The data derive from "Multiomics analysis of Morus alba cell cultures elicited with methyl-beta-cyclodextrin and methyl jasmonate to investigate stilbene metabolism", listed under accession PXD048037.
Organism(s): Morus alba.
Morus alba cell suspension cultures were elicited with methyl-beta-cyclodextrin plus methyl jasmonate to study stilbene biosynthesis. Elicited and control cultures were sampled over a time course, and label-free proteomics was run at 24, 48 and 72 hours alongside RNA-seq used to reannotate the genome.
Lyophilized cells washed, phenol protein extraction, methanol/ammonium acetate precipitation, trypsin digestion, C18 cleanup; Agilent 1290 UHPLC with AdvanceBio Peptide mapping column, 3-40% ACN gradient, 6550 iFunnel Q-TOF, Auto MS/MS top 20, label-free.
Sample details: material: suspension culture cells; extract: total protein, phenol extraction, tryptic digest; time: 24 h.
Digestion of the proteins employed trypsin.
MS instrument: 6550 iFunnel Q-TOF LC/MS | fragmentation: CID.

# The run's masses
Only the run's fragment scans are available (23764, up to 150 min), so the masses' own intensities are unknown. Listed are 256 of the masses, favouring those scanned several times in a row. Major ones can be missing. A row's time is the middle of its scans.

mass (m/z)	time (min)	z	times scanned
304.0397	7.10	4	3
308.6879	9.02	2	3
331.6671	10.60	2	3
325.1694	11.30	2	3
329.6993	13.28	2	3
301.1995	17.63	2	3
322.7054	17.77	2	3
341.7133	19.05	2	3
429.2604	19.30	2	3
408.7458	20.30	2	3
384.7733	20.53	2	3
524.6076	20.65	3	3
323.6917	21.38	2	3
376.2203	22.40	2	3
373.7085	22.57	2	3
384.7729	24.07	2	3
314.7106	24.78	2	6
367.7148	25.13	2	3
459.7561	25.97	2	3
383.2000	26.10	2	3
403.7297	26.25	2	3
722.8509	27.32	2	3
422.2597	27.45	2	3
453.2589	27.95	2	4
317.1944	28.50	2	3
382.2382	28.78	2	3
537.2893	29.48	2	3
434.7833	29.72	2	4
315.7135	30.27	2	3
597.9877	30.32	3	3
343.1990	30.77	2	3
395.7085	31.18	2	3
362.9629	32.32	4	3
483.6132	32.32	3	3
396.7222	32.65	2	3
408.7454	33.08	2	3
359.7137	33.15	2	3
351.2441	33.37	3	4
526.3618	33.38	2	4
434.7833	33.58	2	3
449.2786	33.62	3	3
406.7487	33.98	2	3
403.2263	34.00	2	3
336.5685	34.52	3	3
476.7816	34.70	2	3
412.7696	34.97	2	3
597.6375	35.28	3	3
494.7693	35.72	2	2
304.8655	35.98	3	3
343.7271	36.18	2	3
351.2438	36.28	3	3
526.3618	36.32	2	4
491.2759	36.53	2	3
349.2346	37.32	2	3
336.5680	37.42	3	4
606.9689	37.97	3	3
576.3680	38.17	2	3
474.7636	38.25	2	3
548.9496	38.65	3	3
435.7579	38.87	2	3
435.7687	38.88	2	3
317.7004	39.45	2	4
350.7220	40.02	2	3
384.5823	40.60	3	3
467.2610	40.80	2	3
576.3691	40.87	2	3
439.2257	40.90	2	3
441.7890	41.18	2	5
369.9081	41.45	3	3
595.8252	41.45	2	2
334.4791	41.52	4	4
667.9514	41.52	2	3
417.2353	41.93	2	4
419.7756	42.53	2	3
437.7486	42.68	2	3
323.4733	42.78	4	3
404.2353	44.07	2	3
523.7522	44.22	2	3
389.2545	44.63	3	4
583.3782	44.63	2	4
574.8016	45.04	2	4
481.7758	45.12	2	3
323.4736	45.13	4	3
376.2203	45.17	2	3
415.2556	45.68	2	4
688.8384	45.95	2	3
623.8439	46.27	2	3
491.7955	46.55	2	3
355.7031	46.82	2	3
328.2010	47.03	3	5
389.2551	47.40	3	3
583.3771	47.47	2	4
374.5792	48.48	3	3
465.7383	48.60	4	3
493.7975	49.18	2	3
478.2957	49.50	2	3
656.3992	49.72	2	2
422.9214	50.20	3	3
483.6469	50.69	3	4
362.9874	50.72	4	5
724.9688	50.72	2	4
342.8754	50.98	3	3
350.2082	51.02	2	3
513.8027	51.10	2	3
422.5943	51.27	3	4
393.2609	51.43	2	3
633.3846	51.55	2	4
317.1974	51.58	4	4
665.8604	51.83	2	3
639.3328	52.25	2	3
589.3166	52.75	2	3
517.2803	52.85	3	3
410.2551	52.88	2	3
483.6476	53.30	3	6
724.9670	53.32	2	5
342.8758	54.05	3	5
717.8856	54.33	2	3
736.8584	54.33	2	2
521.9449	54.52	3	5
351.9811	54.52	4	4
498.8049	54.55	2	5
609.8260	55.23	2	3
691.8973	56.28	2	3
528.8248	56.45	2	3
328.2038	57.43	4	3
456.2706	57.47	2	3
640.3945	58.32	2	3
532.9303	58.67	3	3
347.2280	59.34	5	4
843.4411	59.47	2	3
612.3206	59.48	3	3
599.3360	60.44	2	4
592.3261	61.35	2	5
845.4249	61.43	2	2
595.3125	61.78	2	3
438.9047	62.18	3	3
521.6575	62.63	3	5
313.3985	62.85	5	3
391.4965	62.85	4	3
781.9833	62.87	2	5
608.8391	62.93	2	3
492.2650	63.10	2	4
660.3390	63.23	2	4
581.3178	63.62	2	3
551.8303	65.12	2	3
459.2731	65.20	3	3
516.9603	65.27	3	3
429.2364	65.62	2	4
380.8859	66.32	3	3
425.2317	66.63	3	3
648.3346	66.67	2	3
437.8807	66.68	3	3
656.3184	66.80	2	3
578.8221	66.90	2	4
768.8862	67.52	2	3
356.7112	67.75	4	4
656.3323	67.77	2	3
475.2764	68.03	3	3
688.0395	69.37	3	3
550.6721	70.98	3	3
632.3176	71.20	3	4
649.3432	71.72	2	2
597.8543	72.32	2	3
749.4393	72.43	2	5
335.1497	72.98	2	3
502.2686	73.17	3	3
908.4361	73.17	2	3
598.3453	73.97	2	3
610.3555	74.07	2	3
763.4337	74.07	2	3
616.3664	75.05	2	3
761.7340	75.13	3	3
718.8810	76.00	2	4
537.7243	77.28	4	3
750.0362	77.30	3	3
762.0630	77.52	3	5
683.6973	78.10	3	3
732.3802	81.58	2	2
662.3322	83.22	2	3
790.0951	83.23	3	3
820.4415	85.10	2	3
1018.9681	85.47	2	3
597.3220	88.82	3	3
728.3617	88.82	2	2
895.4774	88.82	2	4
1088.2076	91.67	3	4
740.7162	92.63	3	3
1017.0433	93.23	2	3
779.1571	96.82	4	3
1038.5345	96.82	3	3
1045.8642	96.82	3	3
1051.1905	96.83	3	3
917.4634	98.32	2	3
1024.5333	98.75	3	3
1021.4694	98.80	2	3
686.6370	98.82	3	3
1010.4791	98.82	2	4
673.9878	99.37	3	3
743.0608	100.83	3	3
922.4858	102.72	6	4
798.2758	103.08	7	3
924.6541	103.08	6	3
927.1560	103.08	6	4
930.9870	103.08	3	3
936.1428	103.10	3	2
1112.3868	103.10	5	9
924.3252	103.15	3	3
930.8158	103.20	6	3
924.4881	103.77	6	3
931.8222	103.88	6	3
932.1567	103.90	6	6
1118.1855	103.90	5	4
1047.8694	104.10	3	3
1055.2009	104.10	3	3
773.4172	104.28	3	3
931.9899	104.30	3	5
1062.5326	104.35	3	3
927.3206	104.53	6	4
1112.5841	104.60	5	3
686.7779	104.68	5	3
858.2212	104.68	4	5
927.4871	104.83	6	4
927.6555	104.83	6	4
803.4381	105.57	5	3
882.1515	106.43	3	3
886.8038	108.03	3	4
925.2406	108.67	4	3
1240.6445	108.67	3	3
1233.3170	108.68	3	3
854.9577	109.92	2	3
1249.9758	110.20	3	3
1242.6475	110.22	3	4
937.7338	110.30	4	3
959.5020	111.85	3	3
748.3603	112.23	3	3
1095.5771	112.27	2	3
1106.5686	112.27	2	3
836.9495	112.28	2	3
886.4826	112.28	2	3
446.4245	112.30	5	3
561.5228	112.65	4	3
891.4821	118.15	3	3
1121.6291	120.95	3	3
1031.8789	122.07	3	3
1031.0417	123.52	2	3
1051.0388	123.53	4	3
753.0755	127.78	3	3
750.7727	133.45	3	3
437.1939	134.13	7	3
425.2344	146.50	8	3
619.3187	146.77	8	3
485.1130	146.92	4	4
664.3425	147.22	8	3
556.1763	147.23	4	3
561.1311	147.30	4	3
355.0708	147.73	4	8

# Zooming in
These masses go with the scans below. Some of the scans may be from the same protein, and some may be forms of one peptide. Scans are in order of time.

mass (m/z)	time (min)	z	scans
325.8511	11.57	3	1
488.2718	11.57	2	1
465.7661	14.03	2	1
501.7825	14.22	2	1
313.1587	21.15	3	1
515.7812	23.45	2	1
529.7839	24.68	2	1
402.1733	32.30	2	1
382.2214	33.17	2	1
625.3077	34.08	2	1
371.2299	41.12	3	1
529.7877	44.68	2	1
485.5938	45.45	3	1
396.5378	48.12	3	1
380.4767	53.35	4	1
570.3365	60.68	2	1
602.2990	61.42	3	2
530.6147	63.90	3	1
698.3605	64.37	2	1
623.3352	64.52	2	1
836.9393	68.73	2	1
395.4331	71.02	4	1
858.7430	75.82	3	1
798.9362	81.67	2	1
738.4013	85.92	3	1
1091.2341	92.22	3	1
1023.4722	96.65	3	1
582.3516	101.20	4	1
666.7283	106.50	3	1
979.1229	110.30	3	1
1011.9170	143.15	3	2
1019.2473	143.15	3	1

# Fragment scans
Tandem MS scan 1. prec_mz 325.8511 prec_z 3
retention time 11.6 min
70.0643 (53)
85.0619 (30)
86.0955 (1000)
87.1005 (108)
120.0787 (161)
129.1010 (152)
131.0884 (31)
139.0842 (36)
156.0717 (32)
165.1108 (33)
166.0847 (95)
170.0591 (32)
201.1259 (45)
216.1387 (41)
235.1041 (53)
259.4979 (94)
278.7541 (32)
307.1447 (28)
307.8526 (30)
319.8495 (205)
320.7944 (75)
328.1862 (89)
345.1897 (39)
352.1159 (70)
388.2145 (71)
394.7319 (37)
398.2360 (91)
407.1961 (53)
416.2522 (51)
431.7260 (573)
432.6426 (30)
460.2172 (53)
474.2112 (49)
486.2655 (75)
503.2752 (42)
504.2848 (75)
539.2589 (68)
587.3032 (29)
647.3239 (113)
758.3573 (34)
Candidate: LSKEEIEK [90%]
Fragment annotation: 86.0955 imm. L/I, 87.1005 imm. L/I+i, 129.1010 y1-18, 165.1108 b3^2, 201.1259 b2, 319.8495 prec-18^3, 388.2145 y6^2, 431.7260 y7^2, 587.3032 b5, 647.3239 y5

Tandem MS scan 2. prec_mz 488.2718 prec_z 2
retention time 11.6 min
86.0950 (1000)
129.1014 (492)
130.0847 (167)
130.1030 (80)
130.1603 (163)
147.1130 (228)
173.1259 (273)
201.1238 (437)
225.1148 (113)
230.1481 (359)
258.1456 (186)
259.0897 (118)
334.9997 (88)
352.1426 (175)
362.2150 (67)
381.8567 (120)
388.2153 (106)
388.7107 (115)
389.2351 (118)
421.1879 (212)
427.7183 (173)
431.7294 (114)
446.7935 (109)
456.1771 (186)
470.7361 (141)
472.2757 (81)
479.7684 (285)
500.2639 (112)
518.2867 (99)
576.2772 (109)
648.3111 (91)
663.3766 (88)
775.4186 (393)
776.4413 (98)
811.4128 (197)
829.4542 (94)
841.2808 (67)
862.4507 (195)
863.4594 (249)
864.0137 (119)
The same neutral mass as scan 1, in a different charge state and at about the same time. Shared peaks include scan 1's b2, y6^2 and y7^2.
Candidate: LSKEEIEK [95%]
Fragment annotation: 86.0950 imm. L/I, 129.1014 y1-18, 130.0847 y1-17, 130.1030 y1-18+i, 147.1130 y1, 173.1259 a2, 201.1238 b2, 258.1456 y2-18, 388.2153 y6^2, 389.2351 y3, 431.7294 y7^2, 518.2867 y4, 775.4186 y6, 811.4128 b7-18, 862.4507 y7

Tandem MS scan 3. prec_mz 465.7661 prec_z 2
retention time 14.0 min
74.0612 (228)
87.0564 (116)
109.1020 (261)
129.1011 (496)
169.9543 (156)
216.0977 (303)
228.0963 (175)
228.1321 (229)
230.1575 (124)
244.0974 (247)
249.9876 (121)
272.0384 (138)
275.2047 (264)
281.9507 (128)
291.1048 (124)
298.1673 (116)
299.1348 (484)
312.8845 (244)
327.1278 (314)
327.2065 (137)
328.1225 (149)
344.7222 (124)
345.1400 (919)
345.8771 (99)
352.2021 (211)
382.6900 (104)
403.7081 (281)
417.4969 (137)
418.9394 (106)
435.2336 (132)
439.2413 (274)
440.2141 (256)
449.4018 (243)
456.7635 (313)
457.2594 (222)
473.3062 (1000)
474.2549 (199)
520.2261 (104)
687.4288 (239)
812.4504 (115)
Candidate: (fo)-NTTIPTKK [85%]; or something else [15%]
Fragment annotation: 87.0564 imm. N, 129.1011 y1-18, 216.0977 a2, 244.0974 b2, 275.2047 y2, 327.1278 b3-18, 345.1400 b3, 440.2141 b4-18, 456.7635 prec-18^2, 457.2594 prec-17^2, 473.3062 y4, 687.4288 y6

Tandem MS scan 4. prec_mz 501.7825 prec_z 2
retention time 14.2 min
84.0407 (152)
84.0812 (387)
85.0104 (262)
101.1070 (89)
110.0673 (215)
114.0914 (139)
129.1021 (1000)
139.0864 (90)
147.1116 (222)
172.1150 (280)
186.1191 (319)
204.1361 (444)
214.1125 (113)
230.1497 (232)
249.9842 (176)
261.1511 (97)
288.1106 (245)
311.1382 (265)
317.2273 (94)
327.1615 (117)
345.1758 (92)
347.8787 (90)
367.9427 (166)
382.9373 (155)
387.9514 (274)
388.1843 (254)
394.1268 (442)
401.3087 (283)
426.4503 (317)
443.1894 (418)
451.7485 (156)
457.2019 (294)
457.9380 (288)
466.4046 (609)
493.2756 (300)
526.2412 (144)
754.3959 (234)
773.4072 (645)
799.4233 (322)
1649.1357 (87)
Candidate: TKDNNLLGK [98%]
Fragment annotation: 84.0812 imm. K-17, 101.1070 imm. K, 129.1021 y1-18, 147.1116 y1, 204.1361 y2, 230.1497 b2, 327.1615 b3-18, 345.1758 b3, 457.2019 internal DNNL, 493.2756 prec-17^2, 773.4072 y7, 799.4233 b7

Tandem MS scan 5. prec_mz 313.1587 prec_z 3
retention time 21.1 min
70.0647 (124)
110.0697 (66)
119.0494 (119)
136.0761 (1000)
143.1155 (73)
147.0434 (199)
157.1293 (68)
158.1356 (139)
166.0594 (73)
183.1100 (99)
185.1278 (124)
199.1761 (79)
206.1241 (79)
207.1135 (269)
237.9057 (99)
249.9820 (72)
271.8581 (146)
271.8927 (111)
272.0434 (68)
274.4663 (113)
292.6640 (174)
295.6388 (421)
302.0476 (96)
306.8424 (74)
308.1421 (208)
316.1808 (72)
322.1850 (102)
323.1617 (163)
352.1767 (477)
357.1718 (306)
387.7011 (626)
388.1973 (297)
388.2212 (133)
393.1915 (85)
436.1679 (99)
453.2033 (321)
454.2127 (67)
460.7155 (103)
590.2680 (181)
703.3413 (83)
Candidate: YAIHYDR [85%]; or something else [15%]
Fragment annotation: 110.0697 imm. H, 136.0761 imm. Y, 185.1278 internal AI, 207.1135 a2, 295.6388 y4^2, 322.1850 internal AIH, 352.1767 y5^2, 387.7011 y6^2, 453.2033 y3, 590.2680 y4, 703.3413 y5

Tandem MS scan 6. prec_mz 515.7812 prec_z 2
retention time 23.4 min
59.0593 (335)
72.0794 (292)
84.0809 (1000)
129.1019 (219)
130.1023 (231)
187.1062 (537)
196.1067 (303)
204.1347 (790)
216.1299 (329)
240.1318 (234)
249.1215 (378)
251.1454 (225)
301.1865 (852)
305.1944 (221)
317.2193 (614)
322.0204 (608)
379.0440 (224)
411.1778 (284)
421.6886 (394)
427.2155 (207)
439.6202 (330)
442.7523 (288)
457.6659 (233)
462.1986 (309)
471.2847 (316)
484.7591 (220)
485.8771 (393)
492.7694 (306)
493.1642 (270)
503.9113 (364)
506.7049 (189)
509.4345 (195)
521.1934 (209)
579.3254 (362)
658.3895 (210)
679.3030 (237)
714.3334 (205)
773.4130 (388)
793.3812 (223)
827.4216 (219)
Against scan 4, this peptide measures about 28.00 Da heavier. Recurring here: scan 4's y2 and y7. Moved by the same mass: scan 4's b7 to 827.4216.
Candidate: (fo)-TKDNNLLGK [80%]; or T(fo)KDNNLLGK [5%]
The doubt is over which residue is modified.
Fragment annotation, assuming the first: 84.0809 imm. K-17, 129.1019 y1-18, 187.1062 y2-17, 204.1347 y2, 240.1318 b2-18, 317.2193 y3, 442.7523 y8-17^2, 658.3895 y6, 714.3334 b6, 773.4130 y7, 827.4216 b7

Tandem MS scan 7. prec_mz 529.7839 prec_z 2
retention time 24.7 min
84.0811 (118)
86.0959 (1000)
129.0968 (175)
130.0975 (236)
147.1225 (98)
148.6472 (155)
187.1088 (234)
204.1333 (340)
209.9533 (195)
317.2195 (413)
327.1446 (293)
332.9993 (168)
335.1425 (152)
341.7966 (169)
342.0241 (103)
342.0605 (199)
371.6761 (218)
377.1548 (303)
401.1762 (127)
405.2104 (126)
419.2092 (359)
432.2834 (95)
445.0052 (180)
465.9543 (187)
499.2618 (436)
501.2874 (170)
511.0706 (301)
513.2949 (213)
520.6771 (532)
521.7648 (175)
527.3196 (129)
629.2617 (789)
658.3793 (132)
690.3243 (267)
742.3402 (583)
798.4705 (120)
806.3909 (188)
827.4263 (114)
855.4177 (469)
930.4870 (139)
Candidate: (fo)-TRDNNLLGK [85%]; or something else [15%]
Fragment annotation: 84.0811 imm. K-17, 86.0959 imm. L/I, 187.1088 y2-17, 204.1333 y2, 317.2195 y3, 371.6761 b6^2, 401.1762 b3, 419.2092 b7-18^2, 527.3196 y5-17, 629.2617 b5, 658.3793 y6, 742.3402 b6, 855.4177 b7

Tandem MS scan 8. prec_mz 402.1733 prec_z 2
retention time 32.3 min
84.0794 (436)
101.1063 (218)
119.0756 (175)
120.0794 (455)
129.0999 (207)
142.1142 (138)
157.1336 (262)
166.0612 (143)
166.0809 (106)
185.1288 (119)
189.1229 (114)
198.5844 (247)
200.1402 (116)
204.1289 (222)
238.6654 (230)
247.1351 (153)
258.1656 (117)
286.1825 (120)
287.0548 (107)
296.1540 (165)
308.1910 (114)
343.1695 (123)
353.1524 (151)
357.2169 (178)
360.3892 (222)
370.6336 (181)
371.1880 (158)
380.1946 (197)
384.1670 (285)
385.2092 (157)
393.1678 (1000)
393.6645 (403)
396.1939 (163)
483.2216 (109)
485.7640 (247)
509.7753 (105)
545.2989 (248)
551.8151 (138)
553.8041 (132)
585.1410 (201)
Candidate: no peptide assigned

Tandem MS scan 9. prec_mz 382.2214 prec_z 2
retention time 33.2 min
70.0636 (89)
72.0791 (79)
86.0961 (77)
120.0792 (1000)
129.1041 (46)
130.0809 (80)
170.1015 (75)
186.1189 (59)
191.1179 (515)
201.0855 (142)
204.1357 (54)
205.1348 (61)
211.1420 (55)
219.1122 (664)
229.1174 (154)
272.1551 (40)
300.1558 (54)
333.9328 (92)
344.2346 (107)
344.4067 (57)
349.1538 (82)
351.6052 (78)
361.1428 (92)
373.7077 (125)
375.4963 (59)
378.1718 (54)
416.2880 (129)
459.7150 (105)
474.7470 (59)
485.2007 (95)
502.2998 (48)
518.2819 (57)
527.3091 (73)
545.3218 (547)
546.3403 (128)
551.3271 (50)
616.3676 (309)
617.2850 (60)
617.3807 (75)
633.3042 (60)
Candidate: FAEVLGK [90%]
Fragment annotation: 72.0791 imm. V, 86.0961 imm. L/I, 120.0792 imm. F, 129.1041 y1-18, 191.1179 a2, 201.0855 internal AE, 204.1357 y2, 219.1122 b2, 229.1174 internal EV, 300.1558 internal AEV, 373.7077 prec-17^2, 416.2880 y4, 527.3091 y5-18, 545.3218 y5, 616.3676 y6

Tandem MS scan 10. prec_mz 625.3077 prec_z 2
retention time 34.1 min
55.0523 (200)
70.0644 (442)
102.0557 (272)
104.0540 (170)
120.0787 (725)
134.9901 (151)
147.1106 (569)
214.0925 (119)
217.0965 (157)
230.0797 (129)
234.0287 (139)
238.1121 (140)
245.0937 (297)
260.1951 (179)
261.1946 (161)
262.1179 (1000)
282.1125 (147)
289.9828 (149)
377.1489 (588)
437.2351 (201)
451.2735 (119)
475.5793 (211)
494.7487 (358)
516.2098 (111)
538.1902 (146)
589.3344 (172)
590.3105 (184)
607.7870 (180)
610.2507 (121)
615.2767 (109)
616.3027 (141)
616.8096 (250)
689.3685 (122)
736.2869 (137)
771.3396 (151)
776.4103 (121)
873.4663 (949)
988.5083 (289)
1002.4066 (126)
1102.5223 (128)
Candidate: FNDPSVQSDIK [99%]
Fragment annotation: 70.0644 imm. P, 120.0787 imm. F, 147.1106 y1, 245.0937 b2-17, 260.1951 y2, 262.1179 b2, 377.1489 b3, 437.2351 y8^2, 494.7487 y9^2, 590.3105 y5, 616.3027 prec-18^2, 689.3685 y6, 771.3396 b7-17, 776.4103 y7, 873.4663 y8, 1102.5223 y10

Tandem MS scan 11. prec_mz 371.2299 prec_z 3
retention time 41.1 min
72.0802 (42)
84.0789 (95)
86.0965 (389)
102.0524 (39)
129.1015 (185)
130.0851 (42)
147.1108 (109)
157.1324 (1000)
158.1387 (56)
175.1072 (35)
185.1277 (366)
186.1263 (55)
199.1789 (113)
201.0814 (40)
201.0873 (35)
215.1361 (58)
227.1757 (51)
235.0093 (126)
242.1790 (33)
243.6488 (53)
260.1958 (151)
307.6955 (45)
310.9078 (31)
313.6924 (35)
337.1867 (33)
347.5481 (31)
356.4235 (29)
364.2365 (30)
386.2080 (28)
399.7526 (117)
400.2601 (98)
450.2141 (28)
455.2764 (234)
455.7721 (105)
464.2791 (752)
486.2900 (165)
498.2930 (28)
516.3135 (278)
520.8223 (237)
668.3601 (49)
Candidate: ALEALKPELK [99%]
Fragment annotation: 86.0965 imm. L/I, 129.1015 y1-18, 130.0851 y1-17, 147.1108 y1, 157.1324 a2, 185.1277 b2, 201.0873 internal EA, 243.6488 y4^2, 260.1958 y2, 307.6955 y5^2, 313.6924 b6^2, 347.5481 y9^3, 364.2365 y6^2, 399.7526 y7^2, 455.2764 y8-18^2, 455.7721 y8-17^2, 464.2791 y8^2, 486.2900 y4, 498.2930 b5, 520.8223 y9^2

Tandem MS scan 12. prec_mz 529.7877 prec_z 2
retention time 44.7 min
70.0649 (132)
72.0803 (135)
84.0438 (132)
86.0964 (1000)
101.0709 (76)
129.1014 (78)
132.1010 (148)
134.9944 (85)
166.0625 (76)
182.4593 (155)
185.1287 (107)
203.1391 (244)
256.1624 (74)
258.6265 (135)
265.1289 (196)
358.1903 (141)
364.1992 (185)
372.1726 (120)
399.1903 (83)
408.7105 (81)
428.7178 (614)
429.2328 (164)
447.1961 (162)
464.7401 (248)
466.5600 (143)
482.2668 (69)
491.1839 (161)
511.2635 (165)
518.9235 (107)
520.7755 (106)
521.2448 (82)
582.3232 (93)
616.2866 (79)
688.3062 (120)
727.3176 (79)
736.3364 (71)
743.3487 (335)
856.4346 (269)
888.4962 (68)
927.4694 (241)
Candidate: KGC(cam)TPAQLAL [60%]; or something else [40%]
Fragment annotation: 70.0649 imm. P, 84.0438 imm. Q-17, 86.0964 imm. L/I, 101.0709 imm. Q, 132.1010 y1, 185.1287 y2-18, 203.1391 y2, 372.1726 b7^2, 428.7178 b8^2, 447.1961 b4, 520.7755 prec-18^2, 743.3487 b7, 856.4346 b8, 927.4694 b9

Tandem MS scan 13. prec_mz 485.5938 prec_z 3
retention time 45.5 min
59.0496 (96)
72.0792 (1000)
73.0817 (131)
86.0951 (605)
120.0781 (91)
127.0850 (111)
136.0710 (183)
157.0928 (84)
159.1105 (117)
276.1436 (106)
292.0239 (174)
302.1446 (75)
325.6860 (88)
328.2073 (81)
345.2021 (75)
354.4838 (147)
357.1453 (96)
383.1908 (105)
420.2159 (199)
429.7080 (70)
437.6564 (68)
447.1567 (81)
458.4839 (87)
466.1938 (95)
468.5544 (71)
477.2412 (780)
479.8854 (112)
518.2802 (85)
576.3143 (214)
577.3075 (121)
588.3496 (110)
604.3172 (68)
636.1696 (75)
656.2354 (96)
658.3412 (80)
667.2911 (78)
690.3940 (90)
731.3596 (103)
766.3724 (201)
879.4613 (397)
Candidate: (fo)-STVHDVVLVGGSTR [15%]; or S(fo)TVHDVVLVGGSTR [10%]; or something else [75%]
The doubt is over which residue is modified.
Fragment annotation, assuming the first: 72.0792 imm. V, 73.0817 imm. V+i, 86.0951 imm. L/I, 345.2021 y7^2, 420.2159 y4, 477.2412 y5, 518.2802 b10^2, 576.3143 y6, 766.3724 b7, 879.4613 b8

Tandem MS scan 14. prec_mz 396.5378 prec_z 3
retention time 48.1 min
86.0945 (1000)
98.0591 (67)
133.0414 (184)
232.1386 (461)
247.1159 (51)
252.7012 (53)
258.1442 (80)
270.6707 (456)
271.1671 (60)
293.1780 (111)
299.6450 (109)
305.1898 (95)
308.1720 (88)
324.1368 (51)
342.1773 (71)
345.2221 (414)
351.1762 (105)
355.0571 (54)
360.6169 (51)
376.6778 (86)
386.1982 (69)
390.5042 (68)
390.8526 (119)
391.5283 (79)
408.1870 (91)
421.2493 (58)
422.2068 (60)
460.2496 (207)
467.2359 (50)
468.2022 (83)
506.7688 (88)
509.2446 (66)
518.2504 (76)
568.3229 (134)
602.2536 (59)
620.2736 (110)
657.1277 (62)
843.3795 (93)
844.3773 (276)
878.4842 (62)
Candidate: AVHLFC(cam)DIGR [99%]
Fragment annotation: 86.0945 imm. L/I, 133.0414 imm. C(cam), 232.1386 y2, 308.1720 b3, 345.2221 y3, 390.8526 prec-17^3, 421.2493 b4, 460.2496 y4, 509.2446 y8^2, 568.3229 b5, 620.2736 y5, 843.3795 b7

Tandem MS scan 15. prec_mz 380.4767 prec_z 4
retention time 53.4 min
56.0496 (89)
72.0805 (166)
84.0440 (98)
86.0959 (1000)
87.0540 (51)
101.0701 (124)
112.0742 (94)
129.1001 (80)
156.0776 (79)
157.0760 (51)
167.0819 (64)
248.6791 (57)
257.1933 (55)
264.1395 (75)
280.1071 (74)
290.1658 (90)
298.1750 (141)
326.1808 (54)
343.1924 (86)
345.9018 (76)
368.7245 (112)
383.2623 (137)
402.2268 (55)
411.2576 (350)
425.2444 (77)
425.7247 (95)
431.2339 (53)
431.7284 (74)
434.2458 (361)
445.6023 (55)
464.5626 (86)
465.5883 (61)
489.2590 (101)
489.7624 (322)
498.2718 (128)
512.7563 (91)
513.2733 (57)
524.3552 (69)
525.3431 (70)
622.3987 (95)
Candidate: SPLLLQMNPIHKK [99%]
Fragment annotation: 84.0440 imm. Q-17, 86.0959 imm. L/I, 87.0540 imm. N, 101.0701 imm. Q, 129.1001 y1-18, 167.0819 b2-18, 257.1933 y2-18, 298.1750 b3, 368.7245 y6^2, 383.2623 a4, 411.2576 b4, 425.7247 y7-17^2, 434.2458 y7^2, 445.6023 y11^3, 489.7624 y8-17^2, 498.2718 y8^2, 525.3431 y4, 622.3987 y5

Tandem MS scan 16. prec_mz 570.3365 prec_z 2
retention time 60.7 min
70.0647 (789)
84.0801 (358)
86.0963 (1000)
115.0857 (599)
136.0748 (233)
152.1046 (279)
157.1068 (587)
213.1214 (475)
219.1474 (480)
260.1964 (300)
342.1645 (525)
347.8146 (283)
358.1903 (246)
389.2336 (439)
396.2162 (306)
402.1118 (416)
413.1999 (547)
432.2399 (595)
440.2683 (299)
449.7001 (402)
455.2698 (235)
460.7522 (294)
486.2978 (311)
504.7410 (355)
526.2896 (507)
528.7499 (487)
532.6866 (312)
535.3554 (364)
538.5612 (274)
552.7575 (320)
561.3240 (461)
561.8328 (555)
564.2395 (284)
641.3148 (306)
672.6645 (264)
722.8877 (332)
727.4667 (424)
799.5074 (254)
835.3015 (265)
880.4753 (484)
Against scan 11, the neutral mass is about 27.99 Da heavier. Shared peaks include that scan's y2 and y4. Moved by the same mass: that scan's b2 to 213.1214, b5 to 526.2896.
Candidate: (fo)-ALEALKPELK [85%]; or something else [15%]
Fragment annotation: 70.0647 imm. P, 84.0801 imm. K-17, 86.0963 imm. L/I, 213.1214 b2, 260.1964 y2, 342.1645 b3, 389.2336 y3, 413.1999 b4, 455.2698 y8-18^2, 486.2978 y4, 526.2896 b5, 561.3240 prec-18^2, 561.8328 prec-17^2, 727.4667 y6, 880.4753 b8

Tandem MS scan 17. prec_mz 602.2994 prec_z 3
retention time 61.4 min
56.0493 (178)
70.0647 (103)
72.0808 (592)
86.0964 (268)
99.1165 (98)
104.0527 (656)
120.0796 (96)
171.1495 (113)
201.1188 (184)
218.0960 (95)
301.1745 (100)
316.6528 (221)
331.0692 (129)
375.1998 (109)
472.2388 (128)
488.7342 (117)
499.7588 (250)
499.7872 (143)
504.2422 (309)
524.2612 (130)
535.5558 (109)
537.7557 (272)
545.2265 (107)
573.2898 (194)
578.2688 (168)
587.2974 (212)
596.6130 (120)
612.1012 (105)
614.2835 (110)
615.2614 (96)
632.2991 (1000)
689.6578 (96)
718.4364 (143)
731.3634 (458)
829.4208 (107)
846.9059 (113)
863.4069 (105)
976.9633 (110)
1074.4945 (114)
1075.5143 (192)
Candidate: LSKEEIENMVQEAER [99%]
Fragment annotation: 72.0808 imm. V, 86.0964 imm. L/I, 104.0527 imm. M, 316.6528 y5^2, 375.1998 y3, 472.2388 b8^2, 488.7342 y8^2, 504.2422 y4, 537.7557 b9^2, 587.2974 b5, 596.6130 prec-17^3, 614.2835 y5-18, 615.2614 y5-17, 632.2991 y5, 731.3634 y6, 829.4208 b7, 1074.4945 b9

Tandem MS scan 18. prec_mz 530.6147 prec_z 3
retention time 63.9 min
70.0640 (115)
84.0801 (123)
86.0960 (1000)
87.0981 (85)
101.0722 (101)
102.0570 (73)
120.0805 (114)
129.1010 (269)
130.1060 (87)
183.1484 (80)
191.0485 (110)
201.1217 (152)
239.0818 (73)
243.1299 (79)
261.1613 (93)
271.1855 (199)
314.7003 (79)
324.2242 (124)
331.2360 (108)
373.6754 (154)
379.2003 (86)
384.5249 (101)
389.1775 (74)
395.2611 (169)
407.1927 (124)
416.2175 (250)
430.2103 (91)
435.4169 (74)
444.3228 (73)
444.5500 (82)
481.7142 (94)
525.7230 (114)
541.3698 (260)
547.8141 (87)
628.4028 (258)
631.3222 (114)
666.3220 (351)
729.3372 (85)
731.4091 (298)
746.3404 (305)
Candidate: MKELEDICSPIIAK [99%]
Fragment annotation: 70.0640 imm. P, 84.0801 imm. K-17, 86.0960 imm. L/I, 87.0981 imm. L/I+i, 129.1010 y1-18, 191.0485 internal CS, 201.1217 y2-17, 243.1299 b4-17^2, 271.1855 y5^2, 314.7003 y6^2, 331.2360 y3, 373.6754 b6^2, 430.2103 b7^2, 444.3228 y4, 481.7142 b8^2, 541.3698 y5, 628.4028 y6, 631.3222 b5, 731.4091 y7, 746.3404 b6

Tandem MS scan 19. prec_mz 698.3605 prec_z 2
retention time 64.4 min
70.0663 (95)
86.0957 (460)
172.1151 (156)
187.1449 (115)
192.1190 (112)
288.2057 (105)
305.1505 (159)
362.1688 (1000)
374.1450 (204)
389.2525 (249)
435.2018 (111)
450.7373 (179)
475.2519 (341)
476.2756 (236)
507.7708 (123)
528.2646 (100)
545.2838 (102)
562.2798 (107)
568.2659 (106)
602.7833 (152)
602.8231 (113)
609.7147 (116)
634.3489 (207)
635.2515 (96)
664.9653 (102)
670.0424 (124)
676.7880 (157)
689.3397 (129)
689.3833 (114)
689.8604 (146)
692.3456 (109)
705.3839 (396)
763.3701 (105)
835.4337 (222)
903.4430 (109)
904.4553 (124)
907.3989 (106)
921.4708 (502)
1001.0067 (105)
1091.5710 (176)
Candidate: (fo)-YIGLSEASASTIR [90%]
Fragment annotation: 86.0957 imm. L/I, 288.2057 y2, 305.1505 b2, 362.1688 b3, 389.2525 y3, 475.2519 b4, 476.2756 y4, 562.2798 b5, 602.8231 y12^2, 634.3489 y6, 689.3397 prec-18^2, 705.3839 y7, 903.4430 y9-18, 921.4708 y9, 1091.5710 y11

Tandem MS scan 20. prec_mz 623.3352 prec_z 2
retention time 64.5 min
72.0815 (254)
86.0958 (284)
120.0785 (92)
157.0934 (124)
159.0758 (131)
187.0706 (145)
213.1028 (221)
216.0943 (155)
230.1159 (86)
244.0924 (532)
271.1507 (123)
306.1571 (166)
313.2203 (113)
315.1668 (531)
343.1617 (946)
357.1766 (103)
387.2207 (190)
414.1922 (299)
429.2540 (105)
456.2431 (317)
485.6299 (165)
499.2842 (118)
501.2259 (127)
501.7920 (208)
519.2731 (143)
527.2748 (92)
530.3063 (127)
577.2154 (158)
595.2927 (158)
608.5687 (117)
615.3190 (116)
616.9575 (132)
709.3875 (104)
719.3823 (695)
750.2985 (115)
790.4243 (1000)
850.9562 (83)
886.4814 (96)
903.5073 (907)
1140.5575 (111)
Candidate: DAGVIASLNVMR [99%]
Fragment annotation: 72.0815 imm. V, 86.0958 imm. L/I, 159.0758 a2, 187.0706 b2, 216.0943 a3, 244.0924 b3, 306.1571 y2, 315.1668 a4, 343.1617 b4, 456.2431 b5, 499.2842 a6, 501.7920 y9^2, 519.2731 y4, 527.2748 b6, 530.3063 y10^2, 615.3190 y5-17, 709.3875 b8-18, 719.3823 y6, 790.4243 y7, 886.4814 y8-17, 903.5073 y8

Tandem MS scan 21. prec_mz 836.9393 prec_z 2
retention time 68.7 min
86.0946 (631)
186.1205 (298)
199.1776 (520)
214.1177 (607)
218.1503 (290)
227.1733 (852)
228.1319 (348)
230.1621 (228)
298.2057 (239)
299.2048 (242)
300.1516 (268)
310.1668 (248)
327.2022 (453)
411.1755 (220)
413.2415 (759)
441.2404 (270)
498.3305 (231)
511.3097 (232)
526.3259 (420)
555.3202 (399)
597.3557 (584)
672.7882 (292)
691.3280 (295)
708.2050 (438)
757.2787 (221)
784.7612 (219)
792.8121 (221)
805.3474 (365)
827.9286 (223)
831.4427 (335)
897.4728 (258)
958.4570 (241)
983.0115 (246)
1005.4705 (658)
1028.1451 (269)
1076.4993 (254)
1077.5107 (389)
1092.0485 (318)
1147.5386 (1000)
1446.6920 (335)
Candidate: LLADIAASIDEEDVAK [90%]
Fragment annotation: 86.0946 imm. L/I, 199.1776 a2, 218.1503 y2, 227.1733 b2, 298.2057 b3, 299.2048 y3-18, 300.1516 internal LAD, 413.2415 b4, 526.3259 b5, 597.3557 b6, 805.3474 y7, 827.9286 prec-18^2, 1005.4705 y9, 1076.4993 y10, 1147.5386 y11, 1446.6920 y14

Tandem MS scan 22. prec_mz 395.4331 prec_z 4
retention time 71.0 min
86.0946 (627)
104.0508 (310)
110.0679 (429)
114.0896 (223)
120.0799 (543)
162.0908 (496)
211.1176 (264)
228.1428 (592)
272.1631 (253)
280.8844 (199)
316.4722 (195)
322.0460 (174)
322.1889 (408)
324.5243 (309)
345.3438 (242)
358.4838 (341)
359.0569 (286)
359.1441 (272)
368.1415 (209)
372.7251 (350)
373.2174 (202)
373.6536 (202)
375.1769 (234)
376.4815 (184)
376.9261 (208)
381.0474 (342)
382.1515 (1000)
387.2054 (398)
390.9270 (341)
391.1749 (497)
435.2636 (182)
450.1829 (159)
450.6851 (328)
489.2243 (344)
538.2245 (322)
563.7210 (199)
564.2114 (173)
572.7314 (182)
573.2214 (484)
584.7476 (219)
Candidate: unknown

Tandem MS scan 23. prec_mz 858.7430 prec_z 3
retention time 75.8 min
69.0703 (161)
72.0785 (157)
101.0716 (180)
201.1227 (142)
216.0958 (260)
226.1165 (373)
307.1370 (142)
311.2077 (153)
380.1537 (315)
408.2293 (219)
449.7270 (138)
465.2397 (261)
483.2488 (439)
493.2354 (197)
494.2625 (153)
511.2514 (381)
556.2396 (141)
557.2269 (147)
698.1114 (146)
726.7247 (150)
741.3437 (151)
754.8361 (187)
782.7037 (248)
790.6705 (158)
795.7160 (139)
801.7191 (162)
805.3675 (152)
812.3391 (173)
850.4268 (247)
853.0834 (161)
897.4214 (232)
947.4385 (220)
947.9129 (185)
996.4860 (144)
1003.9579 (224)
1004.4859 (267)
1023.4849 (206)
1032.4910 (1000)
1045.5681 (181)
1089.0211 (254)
Candidate: GDGPAIGIDLGTTYSC(cam)VGVWQHDR [90%]
Fragment annotation: 72.0785 imm. V, 101.0716 imm. Q, 226.1165 internal GPA, 380.1537 b5-18, 493.2354 b6-18, 511.2514 b6, 741.3437 y5, 897.4214 y7, 947.4385 y16^2, 996.4860 y8, 1003.9579 y17^2, 1023.4849 y18-18^2, 1032.4910 y18^2, 1089.0211 y19^2

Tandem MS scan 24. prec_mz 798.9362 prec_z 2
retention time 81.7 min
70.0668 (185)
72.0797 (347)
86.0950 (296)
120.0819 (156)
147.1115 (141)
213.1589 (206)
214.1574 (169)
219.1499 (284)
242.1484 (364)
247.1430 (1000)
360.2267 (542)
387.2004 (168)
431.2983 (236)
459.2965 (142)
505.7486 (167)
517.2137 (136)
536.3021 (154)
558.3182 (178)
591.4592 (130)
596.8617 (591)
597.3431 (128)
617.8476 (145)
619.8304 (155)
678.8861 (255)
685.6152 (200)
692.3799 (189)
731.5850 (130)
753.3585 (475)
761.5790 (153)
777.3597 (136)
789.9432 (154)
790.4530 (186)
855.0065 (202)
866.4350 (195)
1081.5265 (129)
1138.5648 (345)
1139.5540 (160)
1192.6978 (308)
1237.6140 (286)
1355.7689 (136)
Candidate: VFIVGSGALGC(cam)EFLK [90%]
Fragment annotation: 72.0797 imm. V, 86.0950 imm. L/I, 120.0819 imm. F, 147.1115 y1, 213.1589 internal IV, 219.1499 a2, 242.1484 internal GAL, 247.1430 b2, 360.2267 b3, 431.2983 a4, 459.2965 b4, 536.3021 y4, 753.3585 y6, 866.4350 y7, 1081.5265 y10, 1138.5648 y11, 1237.6140 y12

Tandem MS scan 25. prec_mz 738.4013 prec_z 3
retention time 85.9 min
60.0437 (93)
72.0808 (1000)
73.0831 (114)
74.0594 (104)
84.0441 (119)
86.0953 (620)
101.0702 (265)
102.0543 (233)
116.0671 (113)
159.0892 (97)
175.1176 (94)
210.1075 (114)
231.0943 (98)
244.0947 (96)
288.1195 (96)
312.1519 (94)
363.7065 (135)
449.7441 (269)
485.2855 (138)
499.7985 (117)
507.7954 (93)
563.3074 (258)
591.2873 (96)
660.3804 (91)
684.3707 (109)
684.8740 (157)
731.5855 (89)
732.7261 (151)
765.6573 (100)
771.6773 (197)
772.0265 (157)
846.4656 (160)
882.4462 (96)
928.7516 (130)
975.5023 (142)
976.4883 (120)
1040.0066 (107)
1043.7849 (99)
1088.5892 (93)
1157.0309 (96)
Candidate: AHAVHPITAVQLEWSLWVR [90%]
Fragment annotation: 60.0437 imm. S, 72.0808 imm. V, 73.0831 imm. V+i, 74.0594 imm. T, 84.0441 imm. E-18, 86.0953 imm. L/I, 101.0702 imm. Q, 102.0543 imm. E, 159.0892 imm. W, 175.1176 y1, 363.7065 b7^2, 449.7441 b9^2, 563.3074 b11^2, 660.3804 y5, 684.3707 b13^2, 684.8740 y11-18^2, 732.7261 prec-17^3, 846.4656 y6, 975.5023 y7, 1088.5892 y8

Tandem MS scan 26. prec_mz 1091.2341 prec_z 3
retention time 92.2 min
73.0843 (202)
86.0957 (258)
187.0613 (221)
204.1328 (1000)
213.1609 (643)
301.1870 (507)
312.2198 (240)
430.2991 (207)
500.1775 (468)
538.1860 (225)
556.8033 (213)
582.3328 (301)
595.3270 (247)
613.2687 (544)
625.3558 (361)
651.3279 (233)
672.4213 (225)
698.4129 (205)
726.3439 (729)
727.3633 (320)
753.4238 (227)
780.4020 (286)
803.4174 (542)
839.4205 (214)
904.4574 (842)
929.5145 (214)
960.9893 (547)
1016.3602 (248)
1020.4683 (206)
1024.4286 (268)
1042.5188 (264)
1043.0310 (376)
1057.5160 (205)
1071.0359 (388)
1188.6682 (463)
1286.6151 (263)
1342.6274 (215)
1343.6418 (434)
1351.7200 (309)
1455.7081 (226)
Candidate: LIHHAVNSGVTFLDTSDIYGPFTNEILLGK [90%]
Fragment annotation: 86.0957 imm. L/I, 204.1328 y2, 430.2991 y4, 672.4213 y6, 803.4174 b15^2, 904.4574 b17^2, 960.9893 b18^2, 1042.5188 b19^2, 1071.0359 b20^2, 1188.6682 y11, 1351.7200 y12

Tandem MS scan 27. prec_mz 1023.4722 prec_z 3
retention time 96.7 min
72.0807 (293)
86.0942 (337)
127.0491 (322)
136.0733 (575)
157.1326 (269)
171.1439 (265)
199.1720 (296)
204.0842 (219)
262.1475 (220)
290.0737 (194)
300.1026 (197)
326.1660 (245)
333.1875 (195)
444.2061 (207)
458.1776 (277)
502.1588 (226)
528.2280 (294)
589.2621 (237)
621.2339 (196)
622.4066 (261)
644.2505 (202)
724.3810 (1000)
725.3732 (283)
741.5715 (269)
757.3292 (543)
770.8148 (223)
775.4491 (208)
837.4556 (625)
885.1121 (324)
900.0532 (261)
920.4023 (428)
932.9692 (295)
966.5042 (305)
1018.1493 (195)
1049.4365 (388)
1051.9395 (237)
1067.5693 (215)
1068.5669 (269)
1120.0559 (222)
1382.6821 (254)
Candidate: ALDGDADVYEC(cam)SYVQSDLTELPFFASR [90%]
Fragment annotation: 72.0807 imm. V, 86.0942 imm. L/I, 136.0733 imm. Y, 157.1326 a2, 262.1475 y2, 333.1875 y3, 444.2061 internal QSDL, 724.3810 y6, 757.3292 b8, 837.4556 y7, 920.4023 b9, 966.5042 y8, 1049.4365 b10, 1067.5693 y9, 1068.5669 y9+i, 1382.6821 y12

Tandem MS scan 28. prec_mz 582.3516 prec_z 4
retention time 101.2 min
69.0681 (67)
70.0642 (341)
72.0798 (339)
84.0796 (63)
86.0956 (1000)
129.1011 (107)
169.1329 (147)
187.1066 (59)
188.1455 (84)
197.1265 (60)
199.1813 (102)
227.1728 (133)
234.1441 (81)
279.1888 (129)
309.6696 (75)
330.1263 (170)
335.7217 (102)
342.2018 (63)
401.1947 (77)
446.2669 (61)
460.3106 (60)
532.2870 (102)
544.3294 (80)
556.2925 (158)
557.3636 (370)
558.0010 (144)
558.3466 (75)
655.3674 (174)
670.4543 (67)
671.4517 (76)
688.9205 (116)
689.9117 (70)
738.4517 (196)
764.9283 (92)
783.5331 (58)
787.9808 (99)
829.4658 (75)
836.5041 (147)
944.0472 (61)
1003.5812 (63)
Candidate: LIDVDVPVVGGHAGITILPLLSK [99%]
Fragment annotation: 70.0642 imm. P, 72.0798 imm. V, 84.0796 imm. K-17, 86.0956 imm. L/I, 129.1011 y1-18, 169.1329 internal VP-28, 197.1265 internal VP, 199.1813 a2, 227.1728 b2, 234.1441 y2, 279.1888 y5^2, 330.1263 internal DVD, 342.2018 b3, 460.3106 y4, 556.2925 b5, 557.3636 y5, 558.0010 y17^3, 655.3674 b6, 670.4543 y6, 688.9205 y14^2, 738.4517 y15^2, 783.5331 y7, 787.9808 y16^2, 836.5041 y17^2

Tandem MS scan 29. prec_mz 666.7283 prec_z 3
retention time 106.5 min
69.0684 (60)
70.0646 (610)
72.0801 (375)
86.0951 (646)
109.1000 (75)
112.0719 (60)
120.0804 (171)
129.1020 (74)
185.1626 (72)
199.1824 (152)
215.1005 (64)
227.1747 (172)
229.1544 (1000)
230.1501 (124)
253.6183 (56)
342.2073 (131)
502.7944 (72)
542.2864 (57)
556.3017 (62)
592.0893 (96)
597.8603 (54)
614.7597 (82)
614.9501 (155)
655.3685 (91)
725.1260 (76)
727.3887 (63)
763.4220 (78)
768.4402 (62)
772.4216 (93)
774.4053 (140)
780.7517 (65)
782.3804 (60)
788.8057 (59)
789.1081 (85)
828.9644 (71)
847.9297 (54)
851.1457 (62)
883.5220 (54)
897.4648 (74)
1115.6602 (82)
Against scan 28, the neutral mass is about 328.21 Da lighter. Shared peaks include scan 28's b2, b3, b5 and b6. Shifted by that mass: that scan's y5 to 229.1544 (y2 here).
Candidate: LIDVDVPVVGGHAGITILPL [85%]; or something else [15%]
Fragment annotation: 70.0646 imm. P, 72.0801 imm. V, 86.0951 imm. L/I, 199.1824 a2, 215.1005 internal DV, 227.1747 b2, 229.1544 y2, 342.2073 b3, 556.3017 b5, 655.3685 b6, 763.4220 b16-18^2, 772.4216 b16^2, 828.9644 b17^2

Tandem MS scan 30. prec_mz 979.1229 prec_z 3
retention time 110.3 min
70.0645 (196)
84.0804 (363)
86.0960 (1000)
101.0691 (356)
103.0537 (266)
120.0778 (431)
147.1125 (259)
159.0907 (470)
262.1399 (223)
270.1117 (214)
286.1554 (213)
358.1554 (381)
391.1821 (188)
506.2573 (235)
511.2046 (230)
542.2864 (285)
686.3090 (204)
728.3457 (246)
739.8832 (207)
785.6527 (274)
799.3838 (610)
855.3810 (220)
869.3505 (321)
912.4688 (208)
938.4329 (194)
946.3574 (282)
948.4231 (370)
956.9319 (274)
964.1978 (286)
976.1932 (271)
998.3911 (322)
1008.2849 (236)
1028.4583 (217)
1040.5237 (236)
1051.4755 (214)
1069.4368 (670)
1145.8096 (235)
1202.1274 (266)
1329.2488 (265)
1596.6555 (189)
Candidate: IEDAIDAAIQWLDGNQLAESDEFEDK [99%]
Fragment annotation: 84.0804 imm. K-17, 86.0960 imm. L/I, 120.0778 imm. F, 147.1125 y1, 159.0907 imm. W, 262.1399 y2, 358.1554 b3, 391.1821 y3, 542.2864 b5, 728.3457 b7, 799.3838 b8, 855.3810 y15^2, 869.3505 y7, 912.4688 b9, 948.4231 y16^2, 998.3911 y8, 1040.5237 b10, 1069.4368 y9, 1596.6555 y14

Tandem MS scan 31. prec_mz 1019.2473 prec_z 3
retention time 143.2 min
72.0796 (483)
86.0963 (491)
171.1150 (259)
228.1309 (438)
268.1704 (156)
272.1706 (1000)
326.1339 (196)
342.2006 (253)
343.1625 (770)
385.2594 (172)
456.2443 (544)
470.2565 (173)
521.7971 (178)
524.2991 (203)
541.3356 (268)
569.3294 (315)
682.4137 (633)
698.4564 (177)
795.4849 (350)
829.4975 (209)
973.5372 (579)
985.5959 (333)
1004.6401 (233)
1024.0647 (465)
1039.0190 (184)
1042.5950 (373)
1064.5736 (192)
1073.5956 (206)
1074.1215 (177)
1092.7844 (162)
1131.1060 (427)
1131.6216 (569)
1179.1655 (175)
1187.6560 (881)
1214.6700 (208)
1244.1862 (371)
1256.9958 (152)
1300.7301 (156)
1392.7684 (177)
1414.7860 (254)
Candidate: unidentified

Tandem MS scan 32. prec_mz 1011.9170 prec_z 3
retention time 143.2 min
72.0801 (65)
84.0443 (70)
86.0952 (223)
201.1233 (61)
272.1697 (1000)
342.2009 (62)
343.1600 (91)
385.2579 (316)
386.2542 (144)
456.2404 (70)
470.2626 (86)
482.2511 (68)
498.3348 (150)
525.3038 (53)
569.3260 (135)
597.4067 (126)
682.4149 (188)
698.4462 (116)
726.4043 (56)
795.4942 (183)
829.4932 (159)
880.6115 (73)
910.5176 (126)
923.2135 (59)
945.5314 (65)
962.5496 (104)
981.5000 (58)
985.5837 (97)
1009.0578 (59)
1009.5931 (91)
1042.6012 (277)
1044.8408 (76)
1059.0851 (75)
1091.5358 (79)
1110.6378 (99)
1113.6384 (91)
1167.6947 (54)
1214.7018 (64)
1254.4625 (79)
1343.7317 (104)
Candidate: VQDLLLLDVTPLSLGIETAGGVMTVLIPR [50%]; or VQDLLLLDVTPLSLGLETAGGVMTVLIPR [50%]
I/L variants: identical fragment masses.
Fragment annotation, assuming the first: 72.0801 imm. V, 84.0443 imm. E-18, 86.0952 imm. L/I, 201.1233 internal VT, 272.1697 y2, 342.2009 internal DLL, 343.1600 b3, 385.2579 y3, 456.2404 b4, 470.2626 internal QDLL, 498.3348 y4, 569.3260 b5, 597.4067 y5, 682.4149 b6, 698.4462 y6, 795.4942 b7, 829.4932 y7, 910.5176 b8, 962.5496 y19^2, 985.5837 y9, 1009.5931 b9, 1042.6012 y10, 1110.6378 b10, 1113.6384 y11, 1214.7018 y12, 1343.7317 y13

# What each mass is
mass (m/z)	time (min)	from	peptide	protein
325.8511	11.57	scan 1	LSKEEIEK	a variant or close relative of Heat shock 70 kDa protein 4 (W9R8D4)
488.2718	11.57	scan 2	LSKEEIEK	a variant or close relative of Heat shock 70 kDa protein 4 (W9R8D4)
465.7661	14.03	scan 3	(fo)-NTTIPTKK	Heat shock 70 kDa protein 4 (W9R8D4)
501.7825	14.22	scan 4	TKDNNLLGK	a variant or close relative of Heat shock 70 kDa protein 4 (W9R8D4)
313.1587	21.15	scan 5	YAIHYDR	RNA and export factor-binding protein 2 (W9QZL4)
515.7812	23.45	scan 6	(fo)-TKDNNLLGK (site uncertain)	a variant or close relative of Heat shock 70 kDa protein 4 (W9R8D4)
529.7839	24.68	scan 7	(fo)-TRDNNLLGK	Heat shock 70 kDa protein 4 (W9R8D4)
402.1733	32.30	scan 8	unlabelled	-
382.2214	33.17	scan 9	FAEVLGK	3-phosphoshikimate 1-carboxyvinyltransferase (W9RXC5)
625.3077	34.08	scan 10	FNDPSVQSDIK	Heat shock 70 kDa protein 4 (W9R8D4)
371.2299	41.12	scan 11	ALEALKPELK	Malate dehydrogenase (W9QNR6)
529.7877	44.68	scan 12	KGC(cam)TPAQLAL (uncertain)	NADP-dependent oxidoreductase domain-containing protein (W9RWG0), if the peptide is right
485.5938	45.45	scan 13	(fo)-STVHDVVLVGGSTR (only a guess)	a variant or close relative of Heat shock 70 kDa protein 4 (W9R8D4), if the peptide is right
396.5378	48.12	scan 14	AVHLFC(cam)DIGR	Alpha-soluble NSF attachment protein (W9QCB6)
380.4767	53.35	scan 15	SPLLLQMNPIHKK	Glutathione S-transferase (W9RU43)
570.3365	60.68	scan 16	(fo)-ALEALKPELK	Malate dehydrogenase (W9QNR6)
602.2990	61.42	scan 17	LSKEEIENMVQEAER	a variant or close relative of Heat shock 70 kDa protein 4 (W9R8D4)
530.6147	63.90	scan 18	MKELEDICSPIIAK	a variant or close relative of Heat shock 70 kDa protein 4 (W9R8D4)
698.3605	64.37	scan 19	(fo)-YIGLSEASASTIR	NADP-dependent oxidoreductase domain-containing protein (W9RWG0)
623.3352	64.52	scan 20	DAGVIASLNVMR	a variant or close relative of Heat shock 70 kDa protein 4 (W9R8D4)
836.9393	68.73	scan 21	LLADIAASIDEEDVAK	Alpha-soluble NSF attachment protein (W9QCB6)
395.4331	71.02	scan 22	unlabelled	-
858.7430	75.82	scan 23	GDGPAIGIDLGTTYSC(cam)VGVWQHDR	a variant or close relative of Heat shock 70 kDa protein 4 (W9R8D4)
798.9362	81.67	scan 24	VFIVGSGALGC(cam)EFLK	E1 ubiquitin-activating enzyme (W9QQR2)
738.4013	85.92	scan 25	AHAVHPITAVQLEWSLWVR	NADP-dependent oxidoreductase domain-containing protein (W9RWG0)
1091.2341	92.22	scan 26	LIHHAVNSGVTFLDTSDIYGPFTNEILLGK	NADP-dependent oxidoreductase domain-containing protein (W9RWG0)
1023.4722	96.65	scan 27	ALDGDADVYEC(cam)SYVQSDLTELPFFASR	Malate dehydrogenase (W9QNR6)
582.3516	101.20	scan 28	LIDVDVPVVGGHAGITILPLLSK	Malate dehydrogenase (W9QNR6)
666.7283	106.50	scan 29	LIDVDVPVVGGHAGITILPL	Malate dehydrogenase (W9QNR6)
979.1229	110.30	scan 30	IEDAIDAAIQWLDGNQLAESDEFEDK	Heat shock 70 kDa protein 4 (W9R8D4)
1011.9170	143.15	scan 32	VQDLLLLDVTPLSLGIETAGGVMTVLIPR (I or L uncertain)	Heat shock 70 kDa protein 4 (W9R8D4)
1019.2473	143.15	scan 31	unlabelled	-

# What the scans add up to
- Scans 1, 2, 3, 4, 6, 7, 10, 17, 18, 20, 23, 30 and 32: 11 peptides of Heat shock 70 kDa protein 4 (L484_026318, W9R8D4, Morus notabilis) or of its close relatives. Scan 13 may belong here too.
- Scans 11, 16, 27, 28 and 29: 4 peptides of Malate dehydrogenase (L484_015952, W9QNR6, Morus notabilis). These scans cover residues 242-264, 318-344 and 370-379 of its 396 residues.
- Scans 14 and 21: 2 peptides of Alpha-soluble NSF attachment protein (L484_012284, W9QCB6, Morus notabilis). These scans cover residues 119-128 and 255-270 of its 310 residues.
- Scans 19, 25 and 26: 3 peptides of NADP-dependent oxidoreductase domain-containing protein (L484_021750, W9RWG0, Morus notabilis). These scans cover residues 42-71, 180-192 and 194-212 of its 369 residues. Scan 12 may belong here too.